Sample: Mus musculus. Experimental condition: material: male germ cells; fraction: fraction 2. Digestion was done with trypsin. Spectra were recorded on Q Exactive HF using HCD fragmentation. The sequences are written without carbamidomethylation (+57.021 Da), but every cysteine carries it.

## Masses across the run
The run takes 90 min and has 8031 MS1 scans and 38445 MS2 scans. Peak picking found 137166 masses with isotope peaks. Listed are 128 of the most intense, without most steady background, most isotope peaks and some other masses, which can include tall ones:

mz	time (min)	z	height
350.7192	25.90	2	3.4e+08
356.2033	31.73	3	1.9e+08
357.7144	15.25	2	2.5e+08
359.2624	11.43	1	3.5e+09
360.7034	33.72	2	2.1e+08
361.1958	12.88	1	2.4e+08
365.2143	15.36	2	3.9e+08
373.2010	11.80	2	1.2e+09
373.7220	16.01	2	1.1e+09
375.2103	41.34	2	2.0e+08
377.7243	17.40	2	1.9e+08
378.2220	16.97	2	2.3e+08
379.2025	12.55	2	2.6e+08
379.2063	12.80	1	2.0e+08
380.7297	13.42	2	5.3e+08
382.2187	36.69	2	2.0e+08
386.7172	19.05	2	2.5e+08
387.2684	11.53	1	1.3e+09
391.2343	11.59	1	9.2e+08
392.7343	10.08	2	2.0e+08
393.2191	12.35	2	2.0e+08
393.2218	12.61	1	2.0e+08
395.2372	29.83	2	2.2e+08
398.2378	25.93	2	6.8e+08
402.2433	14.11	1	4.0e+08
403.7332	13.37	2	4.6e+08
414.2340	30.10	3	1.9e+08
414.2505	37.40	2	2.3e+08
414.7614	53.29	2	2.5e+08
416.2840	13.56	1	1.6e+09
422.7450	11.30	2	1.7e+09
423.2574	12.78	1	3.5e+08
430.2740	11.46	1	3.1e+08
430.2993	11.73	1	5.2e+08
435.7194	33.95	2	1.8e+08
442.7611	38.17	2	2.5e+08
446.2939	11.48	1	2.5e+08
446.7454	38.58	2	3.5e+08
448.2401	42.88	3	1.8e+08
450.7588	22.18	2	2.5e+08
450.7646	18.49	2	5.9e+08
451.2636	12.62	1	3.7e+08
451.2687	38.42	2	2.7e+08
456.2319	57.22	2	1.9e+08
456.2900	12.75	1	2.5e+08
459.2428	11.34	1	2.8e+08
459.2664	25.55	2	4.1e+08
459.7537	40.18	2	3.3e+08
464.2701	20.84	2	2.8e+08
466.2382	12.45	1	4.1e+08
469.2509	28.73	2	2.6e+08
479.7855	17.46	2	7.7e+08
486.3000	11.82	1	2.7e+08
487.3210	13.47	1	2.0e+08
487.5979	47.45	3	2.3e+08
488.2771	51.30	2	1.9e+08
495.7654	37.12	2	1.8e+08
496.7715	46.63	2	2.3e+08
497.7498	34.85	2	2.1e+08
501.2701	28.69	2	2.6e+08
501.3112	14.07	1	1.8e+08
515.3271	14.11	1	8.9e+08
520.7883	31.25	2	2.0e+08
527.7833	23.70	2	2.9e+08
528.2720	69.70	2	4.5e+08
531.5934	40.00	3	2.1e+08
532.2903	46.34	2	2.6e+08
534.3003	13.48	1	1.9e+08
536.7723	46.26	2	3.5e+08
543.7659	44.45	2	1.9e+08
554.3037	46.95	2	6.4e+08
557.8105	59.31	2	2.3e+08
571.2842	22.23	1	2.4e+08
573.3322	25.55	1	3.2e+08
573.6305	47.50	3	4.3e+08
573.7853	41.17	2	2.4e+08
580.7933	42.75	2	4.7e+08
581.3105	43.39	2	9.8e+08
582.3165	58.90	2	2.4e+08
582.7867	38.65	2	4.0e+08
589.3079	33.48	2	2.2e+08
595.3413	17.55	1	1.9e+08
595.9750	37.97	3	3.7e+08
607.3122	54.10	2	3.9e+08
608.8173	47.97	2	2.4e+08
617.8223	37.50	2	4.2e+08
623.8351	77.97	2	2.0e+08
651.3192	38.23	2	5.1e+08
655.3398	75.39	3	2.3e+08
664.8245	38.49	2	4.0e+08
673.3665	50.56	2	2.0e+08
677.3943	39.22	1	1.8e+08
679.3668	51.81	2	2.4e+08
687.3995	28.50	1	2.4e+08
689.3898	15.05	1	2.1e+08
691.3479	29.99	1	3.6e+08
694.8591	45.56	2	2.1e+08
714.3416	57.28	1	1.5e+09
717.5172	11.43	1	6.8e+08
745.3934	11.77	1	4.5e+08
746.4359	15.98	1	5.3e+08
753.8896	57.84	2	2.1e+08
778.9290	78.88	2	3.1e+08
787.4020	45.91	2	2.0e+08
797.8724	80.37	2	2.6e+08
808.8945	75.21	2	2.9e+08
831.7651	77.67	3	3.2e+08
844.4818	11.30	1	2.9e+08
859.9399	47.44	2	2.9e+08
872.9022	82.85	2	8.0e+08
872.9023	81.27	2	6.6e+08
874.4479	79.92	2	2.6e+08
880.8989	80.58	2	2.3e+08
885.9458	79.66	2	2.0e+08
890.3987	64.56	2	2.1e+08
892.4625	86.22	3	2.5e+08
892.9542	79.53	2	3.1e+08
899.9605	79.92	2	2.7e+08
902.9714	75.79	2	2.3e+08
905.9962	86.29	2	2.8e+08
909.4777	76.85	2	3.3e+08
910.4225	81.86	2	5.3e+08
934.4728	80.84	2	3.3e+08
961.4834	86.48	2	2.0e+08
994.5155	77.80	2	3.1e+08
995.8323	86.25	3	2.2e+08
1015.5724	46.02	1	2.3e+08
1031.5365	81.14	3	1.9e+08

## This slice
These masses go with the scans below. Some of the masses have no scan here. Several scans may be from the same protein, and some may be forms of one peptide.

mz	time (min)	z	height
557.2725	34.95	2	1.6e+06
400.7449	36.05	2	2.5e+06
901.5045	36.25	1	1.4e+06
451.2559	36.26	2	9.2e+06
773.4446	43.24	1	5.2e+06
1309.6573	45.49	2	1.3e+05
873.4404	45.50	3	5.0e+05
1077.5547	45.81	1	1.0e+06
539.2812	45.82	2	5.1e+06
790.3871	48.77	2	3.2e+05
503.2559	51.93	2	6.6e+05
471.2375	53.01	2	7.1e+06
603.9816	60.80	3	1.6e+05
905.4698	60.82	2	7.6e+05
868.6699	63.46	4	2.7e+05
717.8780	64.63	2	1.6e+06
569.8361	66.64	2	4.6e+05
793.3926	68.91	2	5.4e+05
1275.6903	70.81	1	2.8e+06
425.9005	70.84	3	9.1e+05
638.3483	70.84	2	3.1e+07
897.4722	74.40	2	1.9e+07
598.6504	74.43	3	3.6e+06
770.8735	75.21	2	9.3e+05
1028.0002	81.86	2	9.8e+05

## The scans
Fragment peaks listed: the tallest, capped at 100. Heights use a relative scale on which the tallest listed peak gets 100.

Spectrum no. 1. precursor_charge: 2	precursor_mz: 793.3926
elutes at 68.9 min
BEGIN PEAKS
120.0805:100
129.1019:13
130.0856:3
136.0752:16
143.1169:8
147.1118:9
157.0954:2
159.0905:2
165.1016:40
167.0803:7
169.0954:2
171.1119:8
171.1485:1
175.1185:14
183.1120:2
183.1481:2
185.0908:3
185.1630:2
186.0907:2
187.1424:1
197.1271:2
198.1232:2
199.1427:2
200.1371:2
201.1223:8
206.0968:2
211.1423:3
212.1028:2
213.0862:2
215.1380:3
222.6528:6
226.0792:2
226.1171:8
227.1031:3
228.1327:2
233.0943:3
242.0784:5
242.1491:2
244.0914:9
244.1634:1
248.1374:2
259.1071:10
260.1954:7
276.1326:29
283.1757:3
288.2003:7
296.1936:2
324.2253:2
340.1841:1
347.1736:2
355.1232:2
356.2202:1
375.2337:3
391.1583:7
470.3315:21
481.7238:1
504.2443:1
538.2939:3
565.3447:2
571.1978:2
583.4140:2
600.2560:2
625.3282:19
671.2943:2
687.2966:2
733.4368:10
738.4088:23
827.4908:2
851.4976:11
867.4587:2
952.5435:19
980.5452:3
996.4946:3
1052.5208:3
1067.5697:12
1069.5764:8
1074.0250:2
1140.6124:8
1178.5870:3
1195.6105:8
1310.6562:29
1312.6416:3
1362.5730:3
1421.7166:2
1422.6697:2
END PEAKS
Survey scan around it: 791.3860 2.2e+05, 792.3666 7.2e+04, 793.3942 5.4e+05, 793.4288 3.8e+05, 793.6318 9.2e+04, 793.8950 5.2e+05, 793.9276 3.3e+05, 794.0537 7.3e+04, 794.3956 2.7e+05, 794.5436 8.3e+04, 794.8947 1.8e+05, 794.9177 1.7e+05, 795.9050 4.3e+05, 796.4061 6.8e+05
Match: FQDQDTILSYSLR - firm, 99%
Protein: Oxidized purine nucleoside triphosphate hydrolase (Nudt1, P53368)
Marked peaks:
120.08,imm(F)
136.08,imm(Y)
175.12,y1
183.11,int. LS-H2O
187.14,int. TI-CO
197.13,int. TI-H2O
201.12,int. LS
215.14,int. TI
244.09,int. QD
248.14,a2
259.11,b2-NH3
276.13,b2
288.20,y2
375.23,y3
391.16,b3
538.29,y4
625.33,y5
738.41,y6
851.50,y7
952.54,y8
1067.57,y9
1178.59,y10-NH3
1195.61,y10
1310.66,y11

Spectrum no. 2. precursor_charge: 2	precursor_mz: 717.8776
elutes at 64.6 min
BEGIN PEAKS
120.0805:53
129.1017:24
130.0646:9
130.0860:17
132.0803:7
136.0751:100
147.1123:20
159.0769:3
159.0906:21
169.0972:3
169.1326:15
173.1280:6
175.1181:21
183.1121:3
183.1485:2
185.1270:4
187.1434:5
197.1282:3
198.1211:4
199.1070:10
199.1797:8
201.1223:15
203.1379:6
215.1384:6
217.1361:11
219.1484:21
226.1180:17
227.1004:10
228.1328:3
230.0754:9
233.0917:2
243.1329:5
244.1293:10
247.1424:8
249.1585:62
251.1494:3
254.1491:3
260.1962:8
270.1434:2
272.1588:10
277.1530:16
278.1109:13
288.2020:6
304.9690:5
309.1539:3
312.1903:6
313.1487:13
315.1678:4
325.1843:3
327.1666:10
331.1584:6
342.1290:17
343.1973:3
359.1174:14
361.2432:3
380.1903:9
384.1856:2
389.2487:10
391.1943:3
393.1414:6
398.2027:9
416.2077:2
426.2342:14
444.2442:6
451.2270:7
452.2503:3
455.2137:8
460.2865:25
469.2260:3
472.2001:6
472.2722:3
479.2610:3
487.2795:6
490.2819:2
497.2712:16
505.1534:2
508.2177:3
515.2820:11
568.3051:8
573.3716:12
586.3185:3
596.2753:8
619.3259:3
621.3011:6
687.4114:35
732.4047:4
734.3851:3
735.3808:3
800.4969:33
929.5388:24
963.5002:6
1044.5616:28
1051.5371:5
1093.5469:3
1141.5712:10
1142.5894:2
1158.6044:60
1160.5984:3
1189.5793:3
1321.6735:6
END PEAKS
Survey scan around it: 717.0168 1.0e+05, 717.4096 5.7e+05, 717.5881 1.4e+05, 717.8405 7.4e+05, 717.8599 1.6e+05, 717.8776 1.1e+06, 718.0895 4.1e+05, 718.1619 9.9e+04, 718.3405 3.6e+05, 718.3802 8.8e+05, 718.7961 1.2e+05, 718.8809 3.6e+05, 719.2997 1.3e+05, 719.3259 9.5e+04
Match: LYNDEINIATLR - firm, 99%
Protein: A kinase anchor protein 11 (Akap11, E9Q777)
Marked peaks:
136.08,imm(Y)
175.12,y1
185.13,int. IA
187.14,int. TL-CO
197.13,int. TL-H2O
215.14,int. TL
228.13,int. IN
230.08,int. ND
243.13,int. EI
249.16,a2
277.15,b2
278.11,int. YN
288.20,y2
359.12,int. NDE
389.25,y3
391.19,b3
393.14,int. YND
460.29,y4
472.20,int. NDEI
573.37,y5
687.41,y6
800.50,y7
929.54,y8
1044.56,y9
1141.57,y10-NH3
1158.60,y10
1321.67,y11

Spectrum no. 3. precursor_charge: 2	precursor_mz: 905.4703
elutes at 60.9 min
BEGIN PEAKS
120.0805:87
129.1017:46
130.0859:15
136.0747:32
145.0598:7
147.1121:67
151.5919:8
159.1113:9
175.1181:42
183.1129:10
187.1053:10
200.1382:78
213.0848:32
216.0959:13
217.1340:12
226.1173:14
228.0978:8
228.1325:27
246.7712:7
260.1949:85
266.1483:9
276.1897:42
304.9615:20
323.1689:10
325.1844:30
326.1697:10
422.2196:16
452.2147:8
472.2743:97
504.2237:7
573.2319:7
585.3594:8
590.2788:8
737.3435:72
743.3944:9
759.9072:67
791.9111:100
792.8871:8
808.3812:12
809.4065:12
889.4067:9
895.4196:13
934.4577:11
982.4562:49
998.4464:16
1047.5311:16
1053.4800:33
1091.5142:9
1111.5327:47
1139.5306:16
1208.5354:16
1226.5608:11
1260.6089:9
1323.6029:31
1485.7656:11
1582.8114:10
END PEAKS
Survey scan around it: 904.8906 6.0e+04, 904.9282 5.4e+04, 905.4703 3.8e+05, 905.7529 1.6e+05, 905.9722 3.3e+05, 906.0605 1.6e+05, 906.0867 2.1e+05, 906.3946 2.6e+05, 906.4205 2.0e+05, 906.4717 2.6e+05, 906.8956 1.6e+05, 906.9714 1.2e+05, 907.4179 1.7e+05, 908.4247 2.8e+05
Match: NLPPQEQM(+15.99)ISALPDIK - good, 90%
Protein: Protein phosphatase 1G (Ppm1g, Q61074)
Marked peaks:
129.10,y1-H2O
130.09,y1-NH3
147.11,y1
200.14,a2
228.13,b2
260.19,y2
323.17,int. PPQ
325.18,b3
326.17,int. LPD
452.21,int. PPQE
472.27,y4
585.36,y5
743.39,y13 2+
759.91,y14-CH4SO 2+
791.91,y14 2+
1485.77,y13
1582.81,y14

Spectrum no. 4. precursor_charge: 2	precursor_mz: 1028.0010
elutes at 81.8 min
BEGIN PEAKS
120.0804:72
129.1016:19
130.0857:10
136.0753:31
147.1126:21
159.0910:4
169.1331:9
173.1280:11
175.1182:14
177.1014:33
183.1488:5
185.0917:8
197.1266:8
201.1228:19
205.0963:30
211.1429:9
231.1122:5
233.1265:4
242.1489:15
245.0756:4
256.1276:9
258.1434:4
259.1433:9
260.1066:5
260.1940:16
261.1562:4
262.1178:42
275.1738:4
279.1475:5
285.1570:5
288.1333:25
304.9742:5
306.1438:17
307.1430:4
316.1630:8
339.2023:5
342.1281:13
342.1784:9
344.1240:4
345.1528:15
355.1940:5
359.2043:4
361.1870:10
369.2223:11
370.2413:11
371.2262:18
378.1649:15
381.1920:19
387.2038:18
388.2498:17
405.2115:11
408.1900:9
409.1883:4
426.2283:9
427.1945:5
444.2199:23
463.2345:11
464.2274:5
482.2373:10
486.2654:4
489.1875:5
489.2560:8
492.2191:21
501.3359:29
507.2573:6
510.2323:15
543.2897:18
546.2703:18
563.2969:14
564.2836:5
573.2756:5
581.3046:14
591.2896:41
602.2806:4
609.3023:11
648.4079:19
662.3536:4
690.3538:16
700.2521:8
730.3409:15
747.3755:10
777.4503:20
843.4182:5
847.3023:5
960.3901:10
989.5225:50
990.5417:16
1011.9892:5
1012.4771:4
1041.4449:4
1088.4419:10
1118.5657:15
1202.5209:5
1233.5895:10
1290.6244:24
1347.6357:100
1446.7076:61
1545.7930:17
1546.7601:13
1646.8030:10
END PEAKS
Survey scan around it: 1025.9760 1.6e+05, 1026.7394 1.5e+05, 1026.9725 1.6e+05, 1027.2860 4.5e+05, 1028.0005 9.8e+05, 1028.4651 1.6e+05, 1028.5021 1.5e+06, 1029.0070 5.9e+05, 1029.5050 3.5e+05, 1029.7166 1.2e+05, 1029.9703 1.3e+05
Match: GFGFTVVGGDEPDEFLQIK - firm, 99%
Protein: Membrane-associated guanylate kinase, WW and PDZ domain-containing protein 1 (Magi1, Q6RHR9)
Marked peaks:
120.08,imm(F)
129.10,y1-H2O
130.09,y1-NH3
147.11,y1
173.13,int. TV-CO
177.10,a2
201.12,int. TV
205.10,b2
242.15,int. LQ
245.08,int. DE
260.19,y2
261.16,int. FL
262.12,b3
288.13,int. GFT-H2O
306.14,int. GFT
342.13,int. DEP
370.24,y3-H2O
371.23,y3-NH3
381.19,a4
388.25,y3
405.21,int. GFTV
409.19,b4
482.24,a5
492.22,b5-H2O
501.34,y4
510.23,b5
581.30,a6
591.29,b6-H2O
602.28,int. PDEFL
609.30,b6
648.41,y5
690.35,b7-H2O
730.34,int. PDEFLQ
747.38,b8-H2O
777.45,y6
989.52,y8
1118.57,y9
1233.59,y10
1290.62,y11
1347.64,y12
1446.71,y13
1545.79,y14
1646.80,y15

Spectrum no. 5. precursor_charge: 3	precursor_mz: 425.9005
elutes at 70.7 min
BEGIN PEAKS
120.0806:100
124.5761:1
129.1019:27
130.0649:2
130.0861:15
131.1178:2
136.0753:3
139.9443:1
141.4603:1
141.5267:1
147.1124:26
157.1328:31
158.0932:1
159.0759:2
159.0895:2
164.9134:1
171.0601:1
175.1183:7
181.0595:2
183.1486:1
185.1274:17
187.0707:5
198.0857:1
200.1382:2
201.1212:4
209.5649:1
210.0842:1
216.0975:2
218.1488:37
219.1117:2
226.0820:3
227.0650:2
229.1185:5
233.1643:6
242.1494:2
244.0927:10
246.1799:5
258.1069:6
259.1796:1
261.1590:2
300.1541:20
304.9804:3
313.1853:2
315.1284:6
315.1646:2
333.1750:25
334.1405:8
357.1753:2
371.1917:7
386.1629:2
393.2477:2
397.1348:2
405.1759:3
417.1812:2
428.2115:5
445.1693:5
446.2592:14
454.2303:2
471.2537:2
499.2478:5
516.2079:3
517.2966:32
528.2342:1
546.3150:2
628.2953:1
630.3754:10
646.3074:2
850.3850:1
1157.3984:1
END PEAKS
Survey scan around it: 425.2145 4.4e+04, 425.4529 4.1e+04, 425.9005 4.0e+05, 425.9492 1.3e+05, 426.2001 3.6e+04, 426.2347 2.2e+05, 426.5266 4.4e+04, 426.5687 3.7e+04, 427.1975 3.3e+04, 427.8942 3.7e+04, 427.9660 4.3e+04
Match: ALQDAFLAIDAK - firm, 99%
Protein: Protein phosphatase 1G (Ppm1g, Q61074)
Marked peaks:
120.08,imm(F)
129.10,y1-H2O
130.09,y1-NH3
147.11,y1
157.13,a2
159.08,int. DA-CO
185.13,b2
187.07,int. DA
200.14,y2-H2O
201.12,y2-NH3
216.10,int. QD-CO
218.15,y2
219.11,int. AF
229.12,int. ID
233.16,int. FL-CO
242.15,int. LQ
244.09,int. QD
261.16,int. FL
300.15,int. AID
313.19,b3
315.13,int. QDA
315.16,y3-H2O
333.18,y3
334.14,int. DAF
357.18,int. LQD
371.19,int. AIDA
428.21,b4
446.26,y4
471.25,a5
499.25,b5
517.30,y5
630.38,y6

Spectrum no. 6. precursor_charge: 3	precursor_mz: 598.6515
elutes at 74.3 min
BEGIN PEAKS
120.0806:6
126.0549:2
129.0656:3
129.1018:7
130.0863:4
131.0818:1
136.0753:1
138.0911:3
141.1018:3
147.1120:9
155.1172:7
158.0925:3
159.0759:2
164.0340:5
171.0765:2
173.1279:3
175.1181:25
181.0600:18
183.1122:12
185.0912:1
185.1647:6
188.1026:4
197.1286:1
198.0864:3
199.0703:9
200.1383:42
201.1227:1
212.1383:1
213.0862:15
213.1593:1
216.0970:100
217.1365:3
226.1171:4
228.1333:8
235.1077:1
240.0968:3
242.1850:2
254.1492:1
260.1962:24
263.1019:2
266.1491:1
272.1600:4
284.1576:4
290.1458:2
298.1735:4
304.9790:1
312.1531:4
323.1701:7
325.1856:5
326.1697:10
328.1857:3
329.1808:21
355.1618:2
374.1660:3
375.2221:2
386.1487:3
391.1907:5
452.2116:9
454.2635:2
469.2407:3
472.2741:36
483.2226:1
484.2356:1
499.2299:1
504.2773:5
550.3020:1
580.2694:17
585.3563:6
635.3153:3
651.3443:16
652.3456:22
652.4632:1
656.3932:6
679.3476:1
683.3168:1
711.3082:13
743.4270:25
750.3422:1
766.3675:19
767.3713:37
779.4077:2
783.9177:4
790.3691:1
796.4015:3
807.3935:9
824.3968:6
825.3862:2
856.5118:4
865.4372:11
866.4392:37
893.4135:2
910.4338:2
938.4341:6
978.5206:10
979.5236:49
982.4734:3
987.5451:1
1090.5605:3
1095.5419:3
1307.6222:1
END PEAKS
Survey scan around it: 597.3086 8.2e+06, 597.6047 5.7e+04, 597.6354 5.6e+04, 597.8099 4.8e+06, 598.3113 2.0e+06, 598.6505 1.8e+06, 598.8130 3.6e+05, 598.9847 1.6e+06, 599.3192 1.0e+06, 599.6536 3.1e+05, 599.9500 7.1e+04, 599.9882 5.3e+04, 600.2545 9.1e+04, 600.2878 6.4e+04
Compared with scan 3, the neutral mass is about 15.99 Da lighter. Recurring here: that scan's b2, b3, y1, y2, y4 and y5. Shifted by that mass, divided by the ion's charge: scan 3's y14 2+ to 783.92.
Match: NLPPQEQMISALPDIK - firm, 99%
Protein: Protein phosphatase 1G (Ppm1g, Q61074)
Marked peaks:
129.10,y1-H2O
130.09,y1-NH3
147.11,y1
200.14,a2
228.13,b2
242.19,y2-H2O
254.15,int. ISA-H2O
260.20,y2
272.16,int. ISA
323.17,int. PPQ
325.19,b3
326.17,int. LPD
355.16,int. PQE
375.22,y3
452.21,int. PPQE
454.26,y4-H2O
472.27,y4
550.30,b5
580.27,int. PPQEQ
585.36,y5
656.39,y6
711.31,int. PPQEQM
743.43,y7
783.92,y14 2+
790.37,b7-NH3
807.39,b7
856.51,y8
938.43,b8
987.55,y9
Probable second peptide in the scan: SQLVDFLTDR (2+, m/z 597.31): y1 175.12, b2 216.10, y2 290.15, b3 329.18, y3 391.19, y4 504.28, y5 651.34, y6 766.37, y7 865.44, y8 978.52

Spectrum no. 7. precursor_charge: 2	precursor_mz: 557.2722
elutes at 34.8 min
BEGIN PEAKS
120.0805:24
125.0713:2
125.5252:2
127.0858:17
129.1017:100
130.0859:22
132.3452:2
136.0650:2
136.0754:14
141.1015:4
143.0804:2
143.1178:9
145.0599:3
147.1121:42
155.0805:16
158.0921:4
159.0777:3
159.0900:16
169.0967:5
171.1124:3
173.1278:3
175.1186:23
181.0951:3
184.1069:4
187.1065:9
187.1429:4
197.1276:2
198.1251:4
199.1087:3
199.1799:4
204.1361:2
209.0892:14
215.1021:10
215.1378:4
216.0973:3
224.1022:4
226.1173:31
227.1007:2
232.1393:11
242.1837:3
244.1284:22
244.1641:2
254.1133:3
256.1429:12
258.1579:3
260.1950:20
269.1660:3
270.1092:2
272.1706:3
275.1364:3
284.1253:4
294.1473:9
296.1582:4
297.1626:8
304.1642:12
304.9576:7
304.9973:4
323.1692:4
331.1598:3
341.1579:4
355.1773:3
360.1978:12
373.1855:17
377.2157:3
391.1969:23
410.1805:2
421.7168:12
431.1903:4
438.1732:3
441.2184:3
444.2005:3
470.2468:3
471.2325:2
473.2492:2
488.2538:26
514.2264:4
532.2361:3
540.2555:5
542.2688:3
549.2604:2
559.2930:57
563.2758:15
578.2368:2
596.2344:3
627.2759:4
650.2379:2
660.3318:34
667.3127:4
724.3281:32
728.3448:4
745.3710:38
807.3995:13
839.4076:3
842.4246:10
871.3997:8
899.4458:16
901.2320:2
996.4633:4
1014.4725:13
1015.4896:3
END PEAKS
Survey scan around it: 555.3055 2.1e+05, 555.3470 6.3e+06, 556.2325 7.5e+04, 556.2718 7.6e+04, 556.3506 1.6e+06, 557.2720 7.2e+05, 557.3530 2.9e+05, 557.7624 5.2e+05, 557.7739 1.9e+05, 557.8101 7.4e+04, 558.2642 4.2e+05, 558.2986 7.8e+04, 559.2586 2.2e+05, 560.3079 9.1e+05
Match: VDGPWAQQGR - firm, 99%
Protein: Zinc finger protein 217 (Zfp217, Q3U0X6)
Marked peaks:
158.09,y1-NH3
159.09,imm(W)
175.12,y1
187.11,a2
215.10,b2
232.14,y2
244.13,a3
254.11,b3-H2O
270.11,int. DGP
341.16,int. GPW
355.18,int. PWA
360.20,y3
373.19,y6 2+
421.72,y7 2+
470.25,y4-H2O
471.23,y4-NH3
488.25,y4
542.27,y5-NH3
559.29,y5
728.34,y6-NH3
745.37,y6
842.42,y7
899.45,y8
996.46,y9-H2O
1014.47,y9
Probable second peptide in the scan: DKFPGEFM(+15.99)K (2+, m/z 557.76): y1 147.11, y2 294.15, b3 391.20, y3 441.22, y5 627.28, y6 724.33, y7 871.40

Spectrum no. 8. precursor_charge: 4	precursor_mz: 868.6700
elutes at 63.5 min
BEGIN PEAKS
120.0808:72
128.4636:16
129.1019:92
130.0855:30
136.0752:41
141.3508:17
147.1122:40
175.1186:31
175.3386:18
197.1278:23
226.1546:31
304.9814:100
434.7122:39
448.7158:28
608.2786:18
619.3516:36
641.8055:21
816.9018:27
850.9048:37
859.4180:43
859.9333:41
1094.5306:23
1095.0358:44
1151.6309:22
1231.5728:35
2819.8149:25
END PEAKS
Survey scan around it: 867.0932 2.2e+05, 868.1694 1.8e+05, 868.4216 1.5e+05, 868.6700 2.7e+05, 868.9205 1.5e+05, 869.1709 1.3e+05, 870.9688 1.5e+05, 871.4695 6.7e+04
Match: KPESPYGHLSDAPDSPRPVMTSEDSGLFSPIR via the M+2 peak - tentative, 60%; else none of these - tentative, 40%
Protein: A kinase anchor protein 11 (Akap11, E9Q777), if the peptide is right
Marked peaks:
120.08,imm(F)
136.08,imm(Y)
175.12,y1
226.15,b2
448.72,b8 2+
619.35,y5
641.81,b12 2+
1094.53,y20 2+
1095.04,y20 2+ 13C
1231.57,b23-NH3 2+

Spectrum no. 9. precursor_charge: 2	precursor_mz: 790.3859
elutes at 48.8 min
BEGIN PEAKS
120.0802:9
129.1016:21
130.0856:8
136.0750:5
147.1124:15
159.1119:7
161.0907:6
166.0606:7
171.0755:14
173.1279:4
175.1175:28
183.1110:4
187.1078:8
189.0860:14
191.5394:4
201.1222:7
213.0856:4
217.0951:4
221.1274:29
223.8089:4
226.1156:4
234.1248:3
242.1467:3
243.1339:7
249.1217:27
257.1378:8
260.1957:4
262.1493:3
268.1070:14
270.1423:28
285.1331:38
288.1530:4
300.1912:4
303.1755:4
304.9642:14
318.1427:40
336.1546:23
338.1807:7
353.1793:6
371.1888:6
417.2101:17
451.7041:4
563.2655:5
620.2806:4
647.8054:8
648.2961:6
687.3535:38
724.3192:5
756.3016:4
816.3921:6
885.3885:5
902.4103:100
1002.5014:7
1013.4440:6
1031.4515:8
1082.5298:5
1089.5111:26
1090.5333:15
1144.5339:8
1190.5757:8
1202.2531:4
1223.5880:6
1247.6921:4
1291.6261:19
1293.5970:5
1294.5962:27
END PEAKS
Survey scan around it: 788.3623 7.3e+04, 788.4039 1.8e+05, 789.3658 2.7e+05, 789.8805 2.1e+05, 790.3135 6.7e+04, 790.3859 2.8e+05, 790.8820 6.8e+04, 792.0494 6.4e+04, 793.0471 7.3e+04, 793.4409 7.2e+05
Match: TSVTTSVSEPWTQR via the M+1 peak - firm, 99%
Protein: A kinase anchor protein 11 (Akap11, E9Q777)
Marked peaks:
161.09,a2
171.08,b2-H2O
175.12,y1
189.09,b2
270.14,b3-H2O
288.15,b3
303.18,y2
371.19,b4-H2O
687.35,y5
816.39,y6
1002.50,y8
1089.51,y9
1190.58,y10
1291.63,y11

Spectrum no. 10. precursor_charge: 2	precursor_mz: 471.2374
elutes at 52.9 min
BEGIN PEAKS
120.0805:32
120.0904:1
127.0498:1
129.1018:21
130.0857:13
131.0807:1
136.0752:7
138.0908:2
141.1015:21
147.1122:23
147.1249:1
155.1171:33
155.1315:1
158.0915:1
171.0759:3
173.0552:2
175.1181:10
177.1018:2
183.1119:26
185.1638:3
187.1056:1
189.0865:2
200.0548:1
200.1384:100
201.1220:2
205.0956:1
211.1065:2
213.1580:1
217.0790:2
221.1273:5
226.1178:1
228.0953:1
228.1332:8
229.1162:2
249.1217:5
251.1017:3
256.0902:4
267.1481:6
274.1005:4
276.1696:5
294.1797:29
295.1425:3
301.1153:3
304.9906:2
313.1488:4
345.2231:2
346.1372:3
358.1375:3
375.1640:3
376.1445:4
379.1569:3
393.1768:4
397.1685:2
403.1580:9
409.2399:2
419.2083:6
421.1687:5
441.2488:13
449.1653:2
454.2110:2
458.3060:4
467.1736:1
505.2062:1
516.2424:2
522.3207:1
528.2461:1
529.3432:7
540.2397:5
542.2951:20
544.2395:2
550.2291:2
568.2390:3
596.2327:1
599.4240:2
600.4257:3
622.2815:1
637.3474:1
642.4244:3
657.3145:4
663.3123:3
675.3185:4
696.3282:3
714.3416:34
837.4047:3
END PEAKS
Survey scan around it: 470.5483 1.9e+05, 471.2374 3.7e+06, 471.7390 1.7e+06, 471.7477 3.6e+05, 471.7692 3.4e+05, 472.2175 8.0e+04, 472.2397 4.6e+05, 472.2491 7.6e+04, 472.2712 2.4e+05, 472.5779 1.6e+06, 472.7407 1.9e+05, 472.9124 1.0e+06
Match: not identified

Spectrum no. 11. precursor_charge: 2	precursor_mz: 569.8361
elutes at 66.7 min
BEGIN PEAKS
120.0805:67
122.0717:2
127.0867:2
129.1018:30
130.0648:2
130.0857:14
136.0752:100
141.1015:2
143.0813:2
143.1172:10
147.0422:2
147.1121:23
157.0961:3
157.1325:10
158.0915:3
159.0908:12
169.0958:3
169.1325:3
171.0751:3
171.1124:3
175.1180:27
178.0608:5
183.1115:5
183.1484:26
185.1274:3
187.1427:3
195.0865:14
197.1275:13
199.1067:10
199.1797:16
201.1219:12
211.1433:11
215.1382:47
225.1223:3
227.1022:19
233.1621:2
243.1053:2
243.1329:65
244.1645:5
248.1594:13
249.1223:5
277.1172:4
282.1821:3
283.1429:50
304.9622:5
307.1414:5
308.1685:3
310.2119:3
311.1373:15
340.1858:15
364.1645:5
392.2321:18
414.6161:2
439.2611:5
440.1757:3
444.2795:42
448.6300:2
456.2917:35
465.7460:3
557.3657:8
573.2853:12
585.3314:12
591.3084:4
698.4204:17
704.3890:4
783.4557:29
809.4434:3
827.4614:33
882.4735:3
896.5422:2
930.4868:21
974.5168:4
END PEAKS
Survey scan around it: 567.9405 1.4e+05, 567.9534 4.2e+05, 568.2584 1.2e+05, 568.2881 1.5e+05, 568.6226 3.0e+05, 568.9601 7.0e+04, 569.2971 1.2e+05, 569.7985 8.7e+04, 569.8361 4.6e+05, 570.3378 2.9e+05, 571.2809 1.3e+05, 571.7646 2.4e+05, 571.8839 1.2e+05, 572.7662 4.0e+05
Match: LELPEIPVTK - firm, 99%
Protein: A kinase anchor protein 11 (Akap11, E9Q777)
Marked peaks:
129.10,y1-H2O
130.09,y1-NH3
147.11,y1
215.14,a2
225.12,b2-H2O
243.13,b2
248.16,y2
310.21,int. IPV
340.19,int. ELP
392.23,y7 2+
444.28,y4
557.37,y5
783.46,y7
896.54,y8

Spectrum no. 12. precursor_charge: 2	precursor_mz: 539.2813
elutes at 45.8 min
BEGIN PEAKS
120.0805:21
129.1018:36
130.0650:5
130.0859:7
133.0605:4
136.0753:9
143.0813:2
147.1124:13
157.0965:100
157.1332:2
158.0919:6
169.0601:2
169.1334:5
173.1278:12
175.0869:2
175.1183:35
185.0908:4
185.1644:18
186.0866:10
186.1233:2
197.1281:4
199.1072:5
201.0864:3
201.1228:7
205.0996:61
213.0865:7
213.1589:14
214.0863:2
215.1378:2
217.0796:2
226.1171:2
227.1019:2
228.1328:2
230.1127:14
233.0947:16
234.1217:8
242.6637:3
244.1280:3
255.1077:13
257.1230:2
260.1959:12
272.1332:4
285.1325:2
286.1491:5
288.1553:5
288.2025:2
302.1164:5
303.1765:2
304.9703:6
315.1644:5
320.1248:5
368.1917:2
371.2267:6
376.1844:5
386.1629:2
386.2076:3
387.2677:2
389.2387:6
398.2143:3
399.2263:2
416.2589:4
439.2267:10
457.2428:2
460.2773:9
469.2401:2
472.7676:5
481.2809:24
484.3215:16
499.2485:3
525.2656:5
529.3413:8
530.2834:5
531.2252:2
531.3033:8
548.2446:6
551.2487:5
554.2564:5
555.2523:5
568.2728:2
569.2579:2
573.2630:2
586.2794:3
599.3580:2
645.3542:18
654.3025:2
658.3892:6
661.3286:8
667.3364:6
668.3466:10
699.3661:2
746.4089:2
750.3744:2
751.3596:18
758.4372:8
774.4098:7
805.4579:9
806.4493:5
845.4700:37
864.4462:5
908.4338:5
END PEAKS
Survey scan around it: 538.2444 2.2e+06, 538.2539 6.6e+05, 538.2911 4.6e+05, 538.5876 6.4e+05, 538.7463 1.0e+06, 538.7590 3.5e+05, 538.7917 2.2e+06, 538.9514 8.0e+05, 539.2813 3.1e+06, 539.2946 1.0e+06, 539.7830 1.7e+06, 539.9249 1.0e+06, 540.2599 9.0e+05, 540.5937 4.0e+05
Match: TMSLNAAELK - firm, 99%
Protein: Protein virilizer homolog (Virma, A2AIV2)
Marked peaks:
129.10,y1-H2O
130.09,y1-NH3
147.11,y1
205.10,a2
233.09,b2
257.12,int. NAA
260.20,y2
302.12,b3-H2O
315.16,int. SLN
320.12,b3
371.23,y3-H2O
386.16,int. NAAE
389.24,y3
460.28,y4
645.35,y6
758.44,y7
845.47,y8

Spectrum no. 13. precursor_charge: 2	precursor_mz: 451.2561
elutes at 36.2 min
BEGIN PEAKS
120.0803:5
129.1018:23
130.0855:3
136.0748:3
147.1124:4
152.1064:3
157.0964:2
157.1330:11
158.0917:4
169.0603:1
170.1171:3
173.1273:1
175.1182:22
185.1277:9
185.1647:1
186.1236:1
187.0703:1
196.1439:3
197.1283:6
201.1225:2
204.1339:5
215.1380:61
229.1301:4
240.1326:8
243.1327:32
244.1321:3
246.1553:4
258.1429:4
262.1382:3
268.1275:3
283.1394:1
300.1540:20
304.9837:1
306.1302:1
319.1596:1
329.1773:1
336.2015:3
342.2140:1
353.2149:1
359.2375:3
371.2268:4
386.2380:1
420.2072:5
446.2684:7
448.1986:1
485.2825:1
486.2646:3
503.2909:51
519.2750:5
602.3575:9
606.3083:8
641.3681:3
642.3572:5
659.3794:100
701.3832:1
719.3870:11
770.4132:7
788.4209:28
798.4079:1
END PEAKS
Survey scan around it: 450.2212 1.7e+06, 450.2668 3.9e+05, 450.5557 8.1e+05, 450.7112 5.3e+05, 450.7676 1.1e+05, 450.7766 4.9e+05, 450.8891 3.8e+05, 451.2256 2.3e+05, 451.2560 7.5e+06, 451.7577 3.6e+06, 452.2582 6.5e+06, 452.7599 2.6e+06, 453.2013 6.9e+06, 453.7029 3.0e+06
Match: LEGVGSLAR - firm, 99%
Protein: Zinc finger protein 217 (Zfp217, Q3U0X6)
Marked peaks:
129.10,int. GV-CO
157.10,int. GV
157.13,int. LA-CO
158.09,y1-NH3
169.06,int. EG-H2O
173.13,int. SL-CO
175.12,y1
185.13,int. LA
187.07,int. EG
201.12,int. SL
215.14,a2
229.13,y2-NH3
240.13,int. GSL-H2O
243.13,b2
246.16,y2
258.14,int. GSL
300.15,b3
329.18,int. GSLA
342.21,y3-NH3
359.24,y3
446.27,y4
485.28,y5-H2O
486.26,y5-NH3
503.29,y5
602.36,y6
641.37,y7-H2O
642.36,y7-NH3
659.38,y7
770.41,y8-H2O
788.42,y8

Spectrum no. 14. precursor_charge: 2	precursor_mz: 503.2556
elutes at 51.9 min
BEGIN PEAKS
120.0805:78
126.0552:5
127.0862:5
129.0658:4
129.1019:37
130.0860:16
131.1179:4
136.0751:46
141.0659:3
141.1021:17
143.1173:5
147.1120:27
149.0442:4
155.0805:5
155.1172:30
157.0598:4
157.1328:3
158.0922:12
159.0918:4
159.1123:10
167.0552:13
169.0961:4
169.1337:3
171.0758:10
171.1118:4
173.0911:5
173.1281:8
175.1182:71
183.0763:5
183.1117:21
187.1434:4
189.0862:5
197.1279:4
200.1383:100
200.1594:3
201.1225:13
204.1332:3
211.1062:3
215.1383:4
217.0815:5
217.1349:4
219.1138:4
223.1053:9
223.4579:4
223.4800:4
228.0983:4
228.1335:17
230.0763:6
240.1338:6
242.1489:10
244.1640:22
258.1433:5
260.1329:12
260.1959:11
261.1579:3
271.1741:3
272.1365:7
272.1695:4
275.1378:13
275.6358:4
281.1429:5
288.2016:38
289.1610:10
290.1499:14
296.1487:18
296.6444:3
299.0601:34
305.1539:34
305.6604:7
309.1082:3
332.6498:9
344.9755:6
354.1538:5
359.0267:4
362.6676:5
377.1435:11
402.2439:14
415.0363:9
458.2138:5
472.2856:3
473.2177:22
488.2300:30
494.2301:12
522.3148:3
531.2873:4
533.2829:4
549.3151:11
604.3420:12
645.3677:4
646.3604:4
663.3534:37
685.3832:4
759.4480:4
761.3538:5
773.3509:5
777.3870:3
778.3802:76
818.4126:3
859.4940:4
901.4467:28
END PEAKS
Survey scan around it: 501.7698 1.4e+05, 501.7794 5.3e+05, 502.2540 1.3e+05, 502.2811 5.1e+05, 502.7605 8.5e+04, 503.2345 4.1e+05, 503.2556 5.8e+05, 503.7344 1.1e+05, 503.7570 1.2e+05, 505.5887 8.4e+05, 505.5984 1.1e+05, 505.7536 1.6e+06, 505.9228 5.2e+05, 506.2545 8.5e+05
Match: NIDNFLNR - good, 95%
Protein: Rho-associated protein kinase 2 (Rock2, P70336)
Marked peaks:
120.08,imm(F)
158.09,y1-NH3
175.12,y1
200.14,a2
211.11,b2-NH3
228.13,b2
272.14,y2-NH3
289.16,y2
377.14,int. DNF
402.24,y3
549.32,y4
663.35,y5
761.35,y6-NH3
778.38,y6

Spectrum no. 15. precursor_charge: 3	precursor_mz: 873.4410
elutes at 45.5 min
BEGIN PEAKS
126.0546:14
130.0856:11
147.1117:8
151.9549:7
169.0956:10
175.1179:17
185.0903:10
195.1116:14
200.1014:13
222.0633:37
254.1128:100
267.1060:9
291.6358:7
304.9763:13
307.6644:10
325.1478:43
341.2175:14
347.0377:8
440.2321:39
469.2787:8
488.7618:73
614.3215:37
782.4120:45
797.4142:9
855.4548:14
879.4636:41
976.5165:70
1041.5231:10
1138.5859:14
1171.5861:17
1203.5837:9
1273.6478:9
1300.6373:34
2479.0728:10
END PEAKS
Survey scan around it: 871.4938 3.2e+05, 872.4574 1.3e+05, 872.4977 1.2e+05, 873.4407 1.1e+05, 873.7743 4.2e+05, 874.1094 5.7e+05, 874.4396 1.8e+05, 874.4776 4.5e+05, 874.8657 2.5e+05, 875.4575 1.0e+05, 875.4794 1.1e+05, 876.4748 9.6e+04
Match: (+42.01)-AASAPPPPDKLEGGSGPAPPPAPPSTGR - good, 90%
Protein: Pygopus 2 (Pygo2, Q80V76)
Marked peaks:
169.10,int. AP
175.12,y1
185.09,b2
195.11,int. PP
254.11,b3-H2O
307.66,y6 2+
325.15,b4-H2O
440.23,y9 2+
488.76,y10 2+
614.32,y6
782.41,y8
879.46,y9
976.52,y10
1041.52,y22 2+
1138.59,y24 2+

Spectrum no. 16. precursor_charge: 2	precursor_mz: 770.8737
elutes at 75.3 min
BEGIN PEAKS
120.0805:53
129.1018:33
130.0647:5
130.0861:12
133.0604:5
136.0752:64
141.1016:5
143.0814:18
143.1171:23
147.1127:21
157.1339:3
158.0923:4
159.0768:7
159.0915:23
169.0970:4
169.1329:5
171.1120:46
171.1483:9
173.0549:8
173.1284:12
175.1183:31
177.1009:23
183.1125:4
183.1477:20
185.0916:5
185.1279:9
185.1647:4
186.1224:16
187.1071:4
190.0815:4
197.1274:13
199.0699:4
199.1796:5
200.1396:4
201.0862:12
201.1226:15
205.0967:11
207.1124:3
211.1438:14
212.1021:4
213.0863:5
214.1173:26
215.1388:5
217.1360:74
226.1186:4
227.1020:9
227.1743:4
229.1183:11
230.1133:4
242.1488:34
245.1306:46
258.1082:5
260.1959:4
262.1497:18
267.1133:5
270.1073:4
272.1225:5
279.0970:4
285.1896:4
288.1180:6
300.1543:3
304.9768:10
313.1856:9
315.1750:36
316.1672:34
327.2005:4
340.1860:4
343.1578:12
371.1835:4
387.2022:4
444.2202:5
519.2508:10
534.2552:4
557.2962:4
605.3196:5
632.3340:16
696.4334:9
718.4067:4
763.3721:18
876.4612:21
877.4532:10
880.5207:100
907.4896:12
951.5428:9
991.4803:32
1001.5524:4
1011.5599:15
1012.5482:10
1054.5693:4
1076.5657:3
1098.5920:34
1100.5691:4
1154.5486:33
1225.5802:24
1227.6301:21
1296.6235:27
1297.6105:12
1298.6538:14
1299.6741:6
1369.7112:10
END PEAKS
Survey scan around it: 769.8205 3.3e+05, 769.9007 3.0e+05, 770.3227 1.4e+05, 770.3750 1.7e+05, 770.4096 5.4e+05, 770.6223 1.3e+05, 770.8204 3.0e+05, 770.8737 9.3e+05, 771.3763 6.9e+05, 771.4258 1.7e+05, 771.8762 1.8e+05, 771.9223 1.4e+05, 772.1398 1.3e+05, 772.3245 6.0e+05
Match: MLAAYDLMIQESR - firm, 99%
Protein: Inactive phospholipase C-like protein 1 (Plcl1, Q3USB7)
Marked peaks:
136.08,imm(Y)
158.09,y1-NH3
175.12,y1
217.14,a2
245.13,b2
262.15,y2
316.17,b3
387.20,b4
519.25,y4
632.33,y5
763.37,y6
876.46,y7
991.48,y8
1154.55,y9
1225.58,y10
1296.62,y11

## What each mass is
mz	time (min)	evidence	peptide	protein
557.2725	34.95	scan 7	VDGPWAQQGR	Zfp217
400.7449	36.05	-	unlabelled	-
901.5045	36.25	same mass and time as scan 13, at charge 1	LEGVGSLAR	Zfp217
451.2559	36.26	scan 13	LEGVGSLAR	Zfp217
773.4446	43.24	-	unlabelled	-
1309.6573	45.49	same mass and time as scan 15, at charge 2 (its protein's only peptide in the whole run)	(+42.01)-AASAPPPPDKLEGGSGPAPPPAPPSTGR	Pygo2 (rests on one peptide)
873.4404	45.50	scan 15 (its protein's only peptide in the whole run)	(+42.01)-AASAPPPPDKLEGGSGPAPPPAPPSTGR	Pygo2 (rests on one peptide)
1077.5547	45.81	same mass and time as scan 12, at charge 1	TMSLNAAELK	Virma
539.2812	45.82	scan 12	TMSLNAAELK	Virma
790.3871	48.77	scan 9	TSVTTSVSEPWTQR via the M+1 peak	Akap11
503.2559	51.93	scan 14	NIDNFLNR	Rock2
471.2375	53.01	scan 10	unlabelled	-
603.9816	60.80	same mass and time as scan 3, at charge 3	NLPPQEQM(+15.99)ISALPDIK	Ppm1g
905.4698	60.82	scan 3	NLPPQEQM(+15.99)ISALPDIK	Ppm1g
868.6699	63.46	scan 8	KPESPYGHLSDAPDSPRPVMTSEDSGLFSPIR via the M+2 peak (uncertain)	Akap11, if the peptide is right
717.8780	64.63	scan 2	LYNDEINIATLR	Akap11
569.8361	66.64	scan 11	LELPEIPVTK	Akap11
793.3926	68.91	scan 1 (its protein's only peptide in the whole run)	FQDQDTILSYSLR	Nudt1 (rests on one peptide)
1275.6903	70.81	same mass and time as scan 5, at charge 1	ALQDAFLAIDAK	Ppm1g
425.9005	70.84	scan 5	ALQDAFLAIDAK	Ppm1g
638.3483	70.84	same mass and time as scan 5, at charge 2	ALQDAFLAIDAK	Ppm1g
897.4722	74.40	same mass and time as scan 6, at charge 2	NLPPQEQMISALPDIK	Ppm1g
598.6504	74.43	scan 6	NLPPQEQMISALPDIK	Ppm1g
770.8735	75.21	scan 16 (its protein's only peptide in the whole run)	MLAAYDLMIQESR	Plcl1 (rests on one peptide)
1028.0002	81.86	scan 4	GFGFTVVGGDEPDEFLQIK	Magi1

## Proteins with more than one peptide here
- Scans 2, 9 and 11: 3 peptides of A kinase anchor protein 11 (Akap11, E9Q777). These scans cover residues 205-216, 268-281 and 334-343 of its 1894 residues. Scan 8 may belong here too.
- Scans 3, 5 and 6: 2 peptides of Protein phosphatase 1G (Ppm1g, Q61074). These scans cover residues 93-104 and 407-422 of its 542 residues.
- Scans 7 and 13: 2 peptides of Zinc finger protein 217 (Zfp217, Q3U0X6). These scans cover residues 646-654 and 881-890 of its 1041 residues.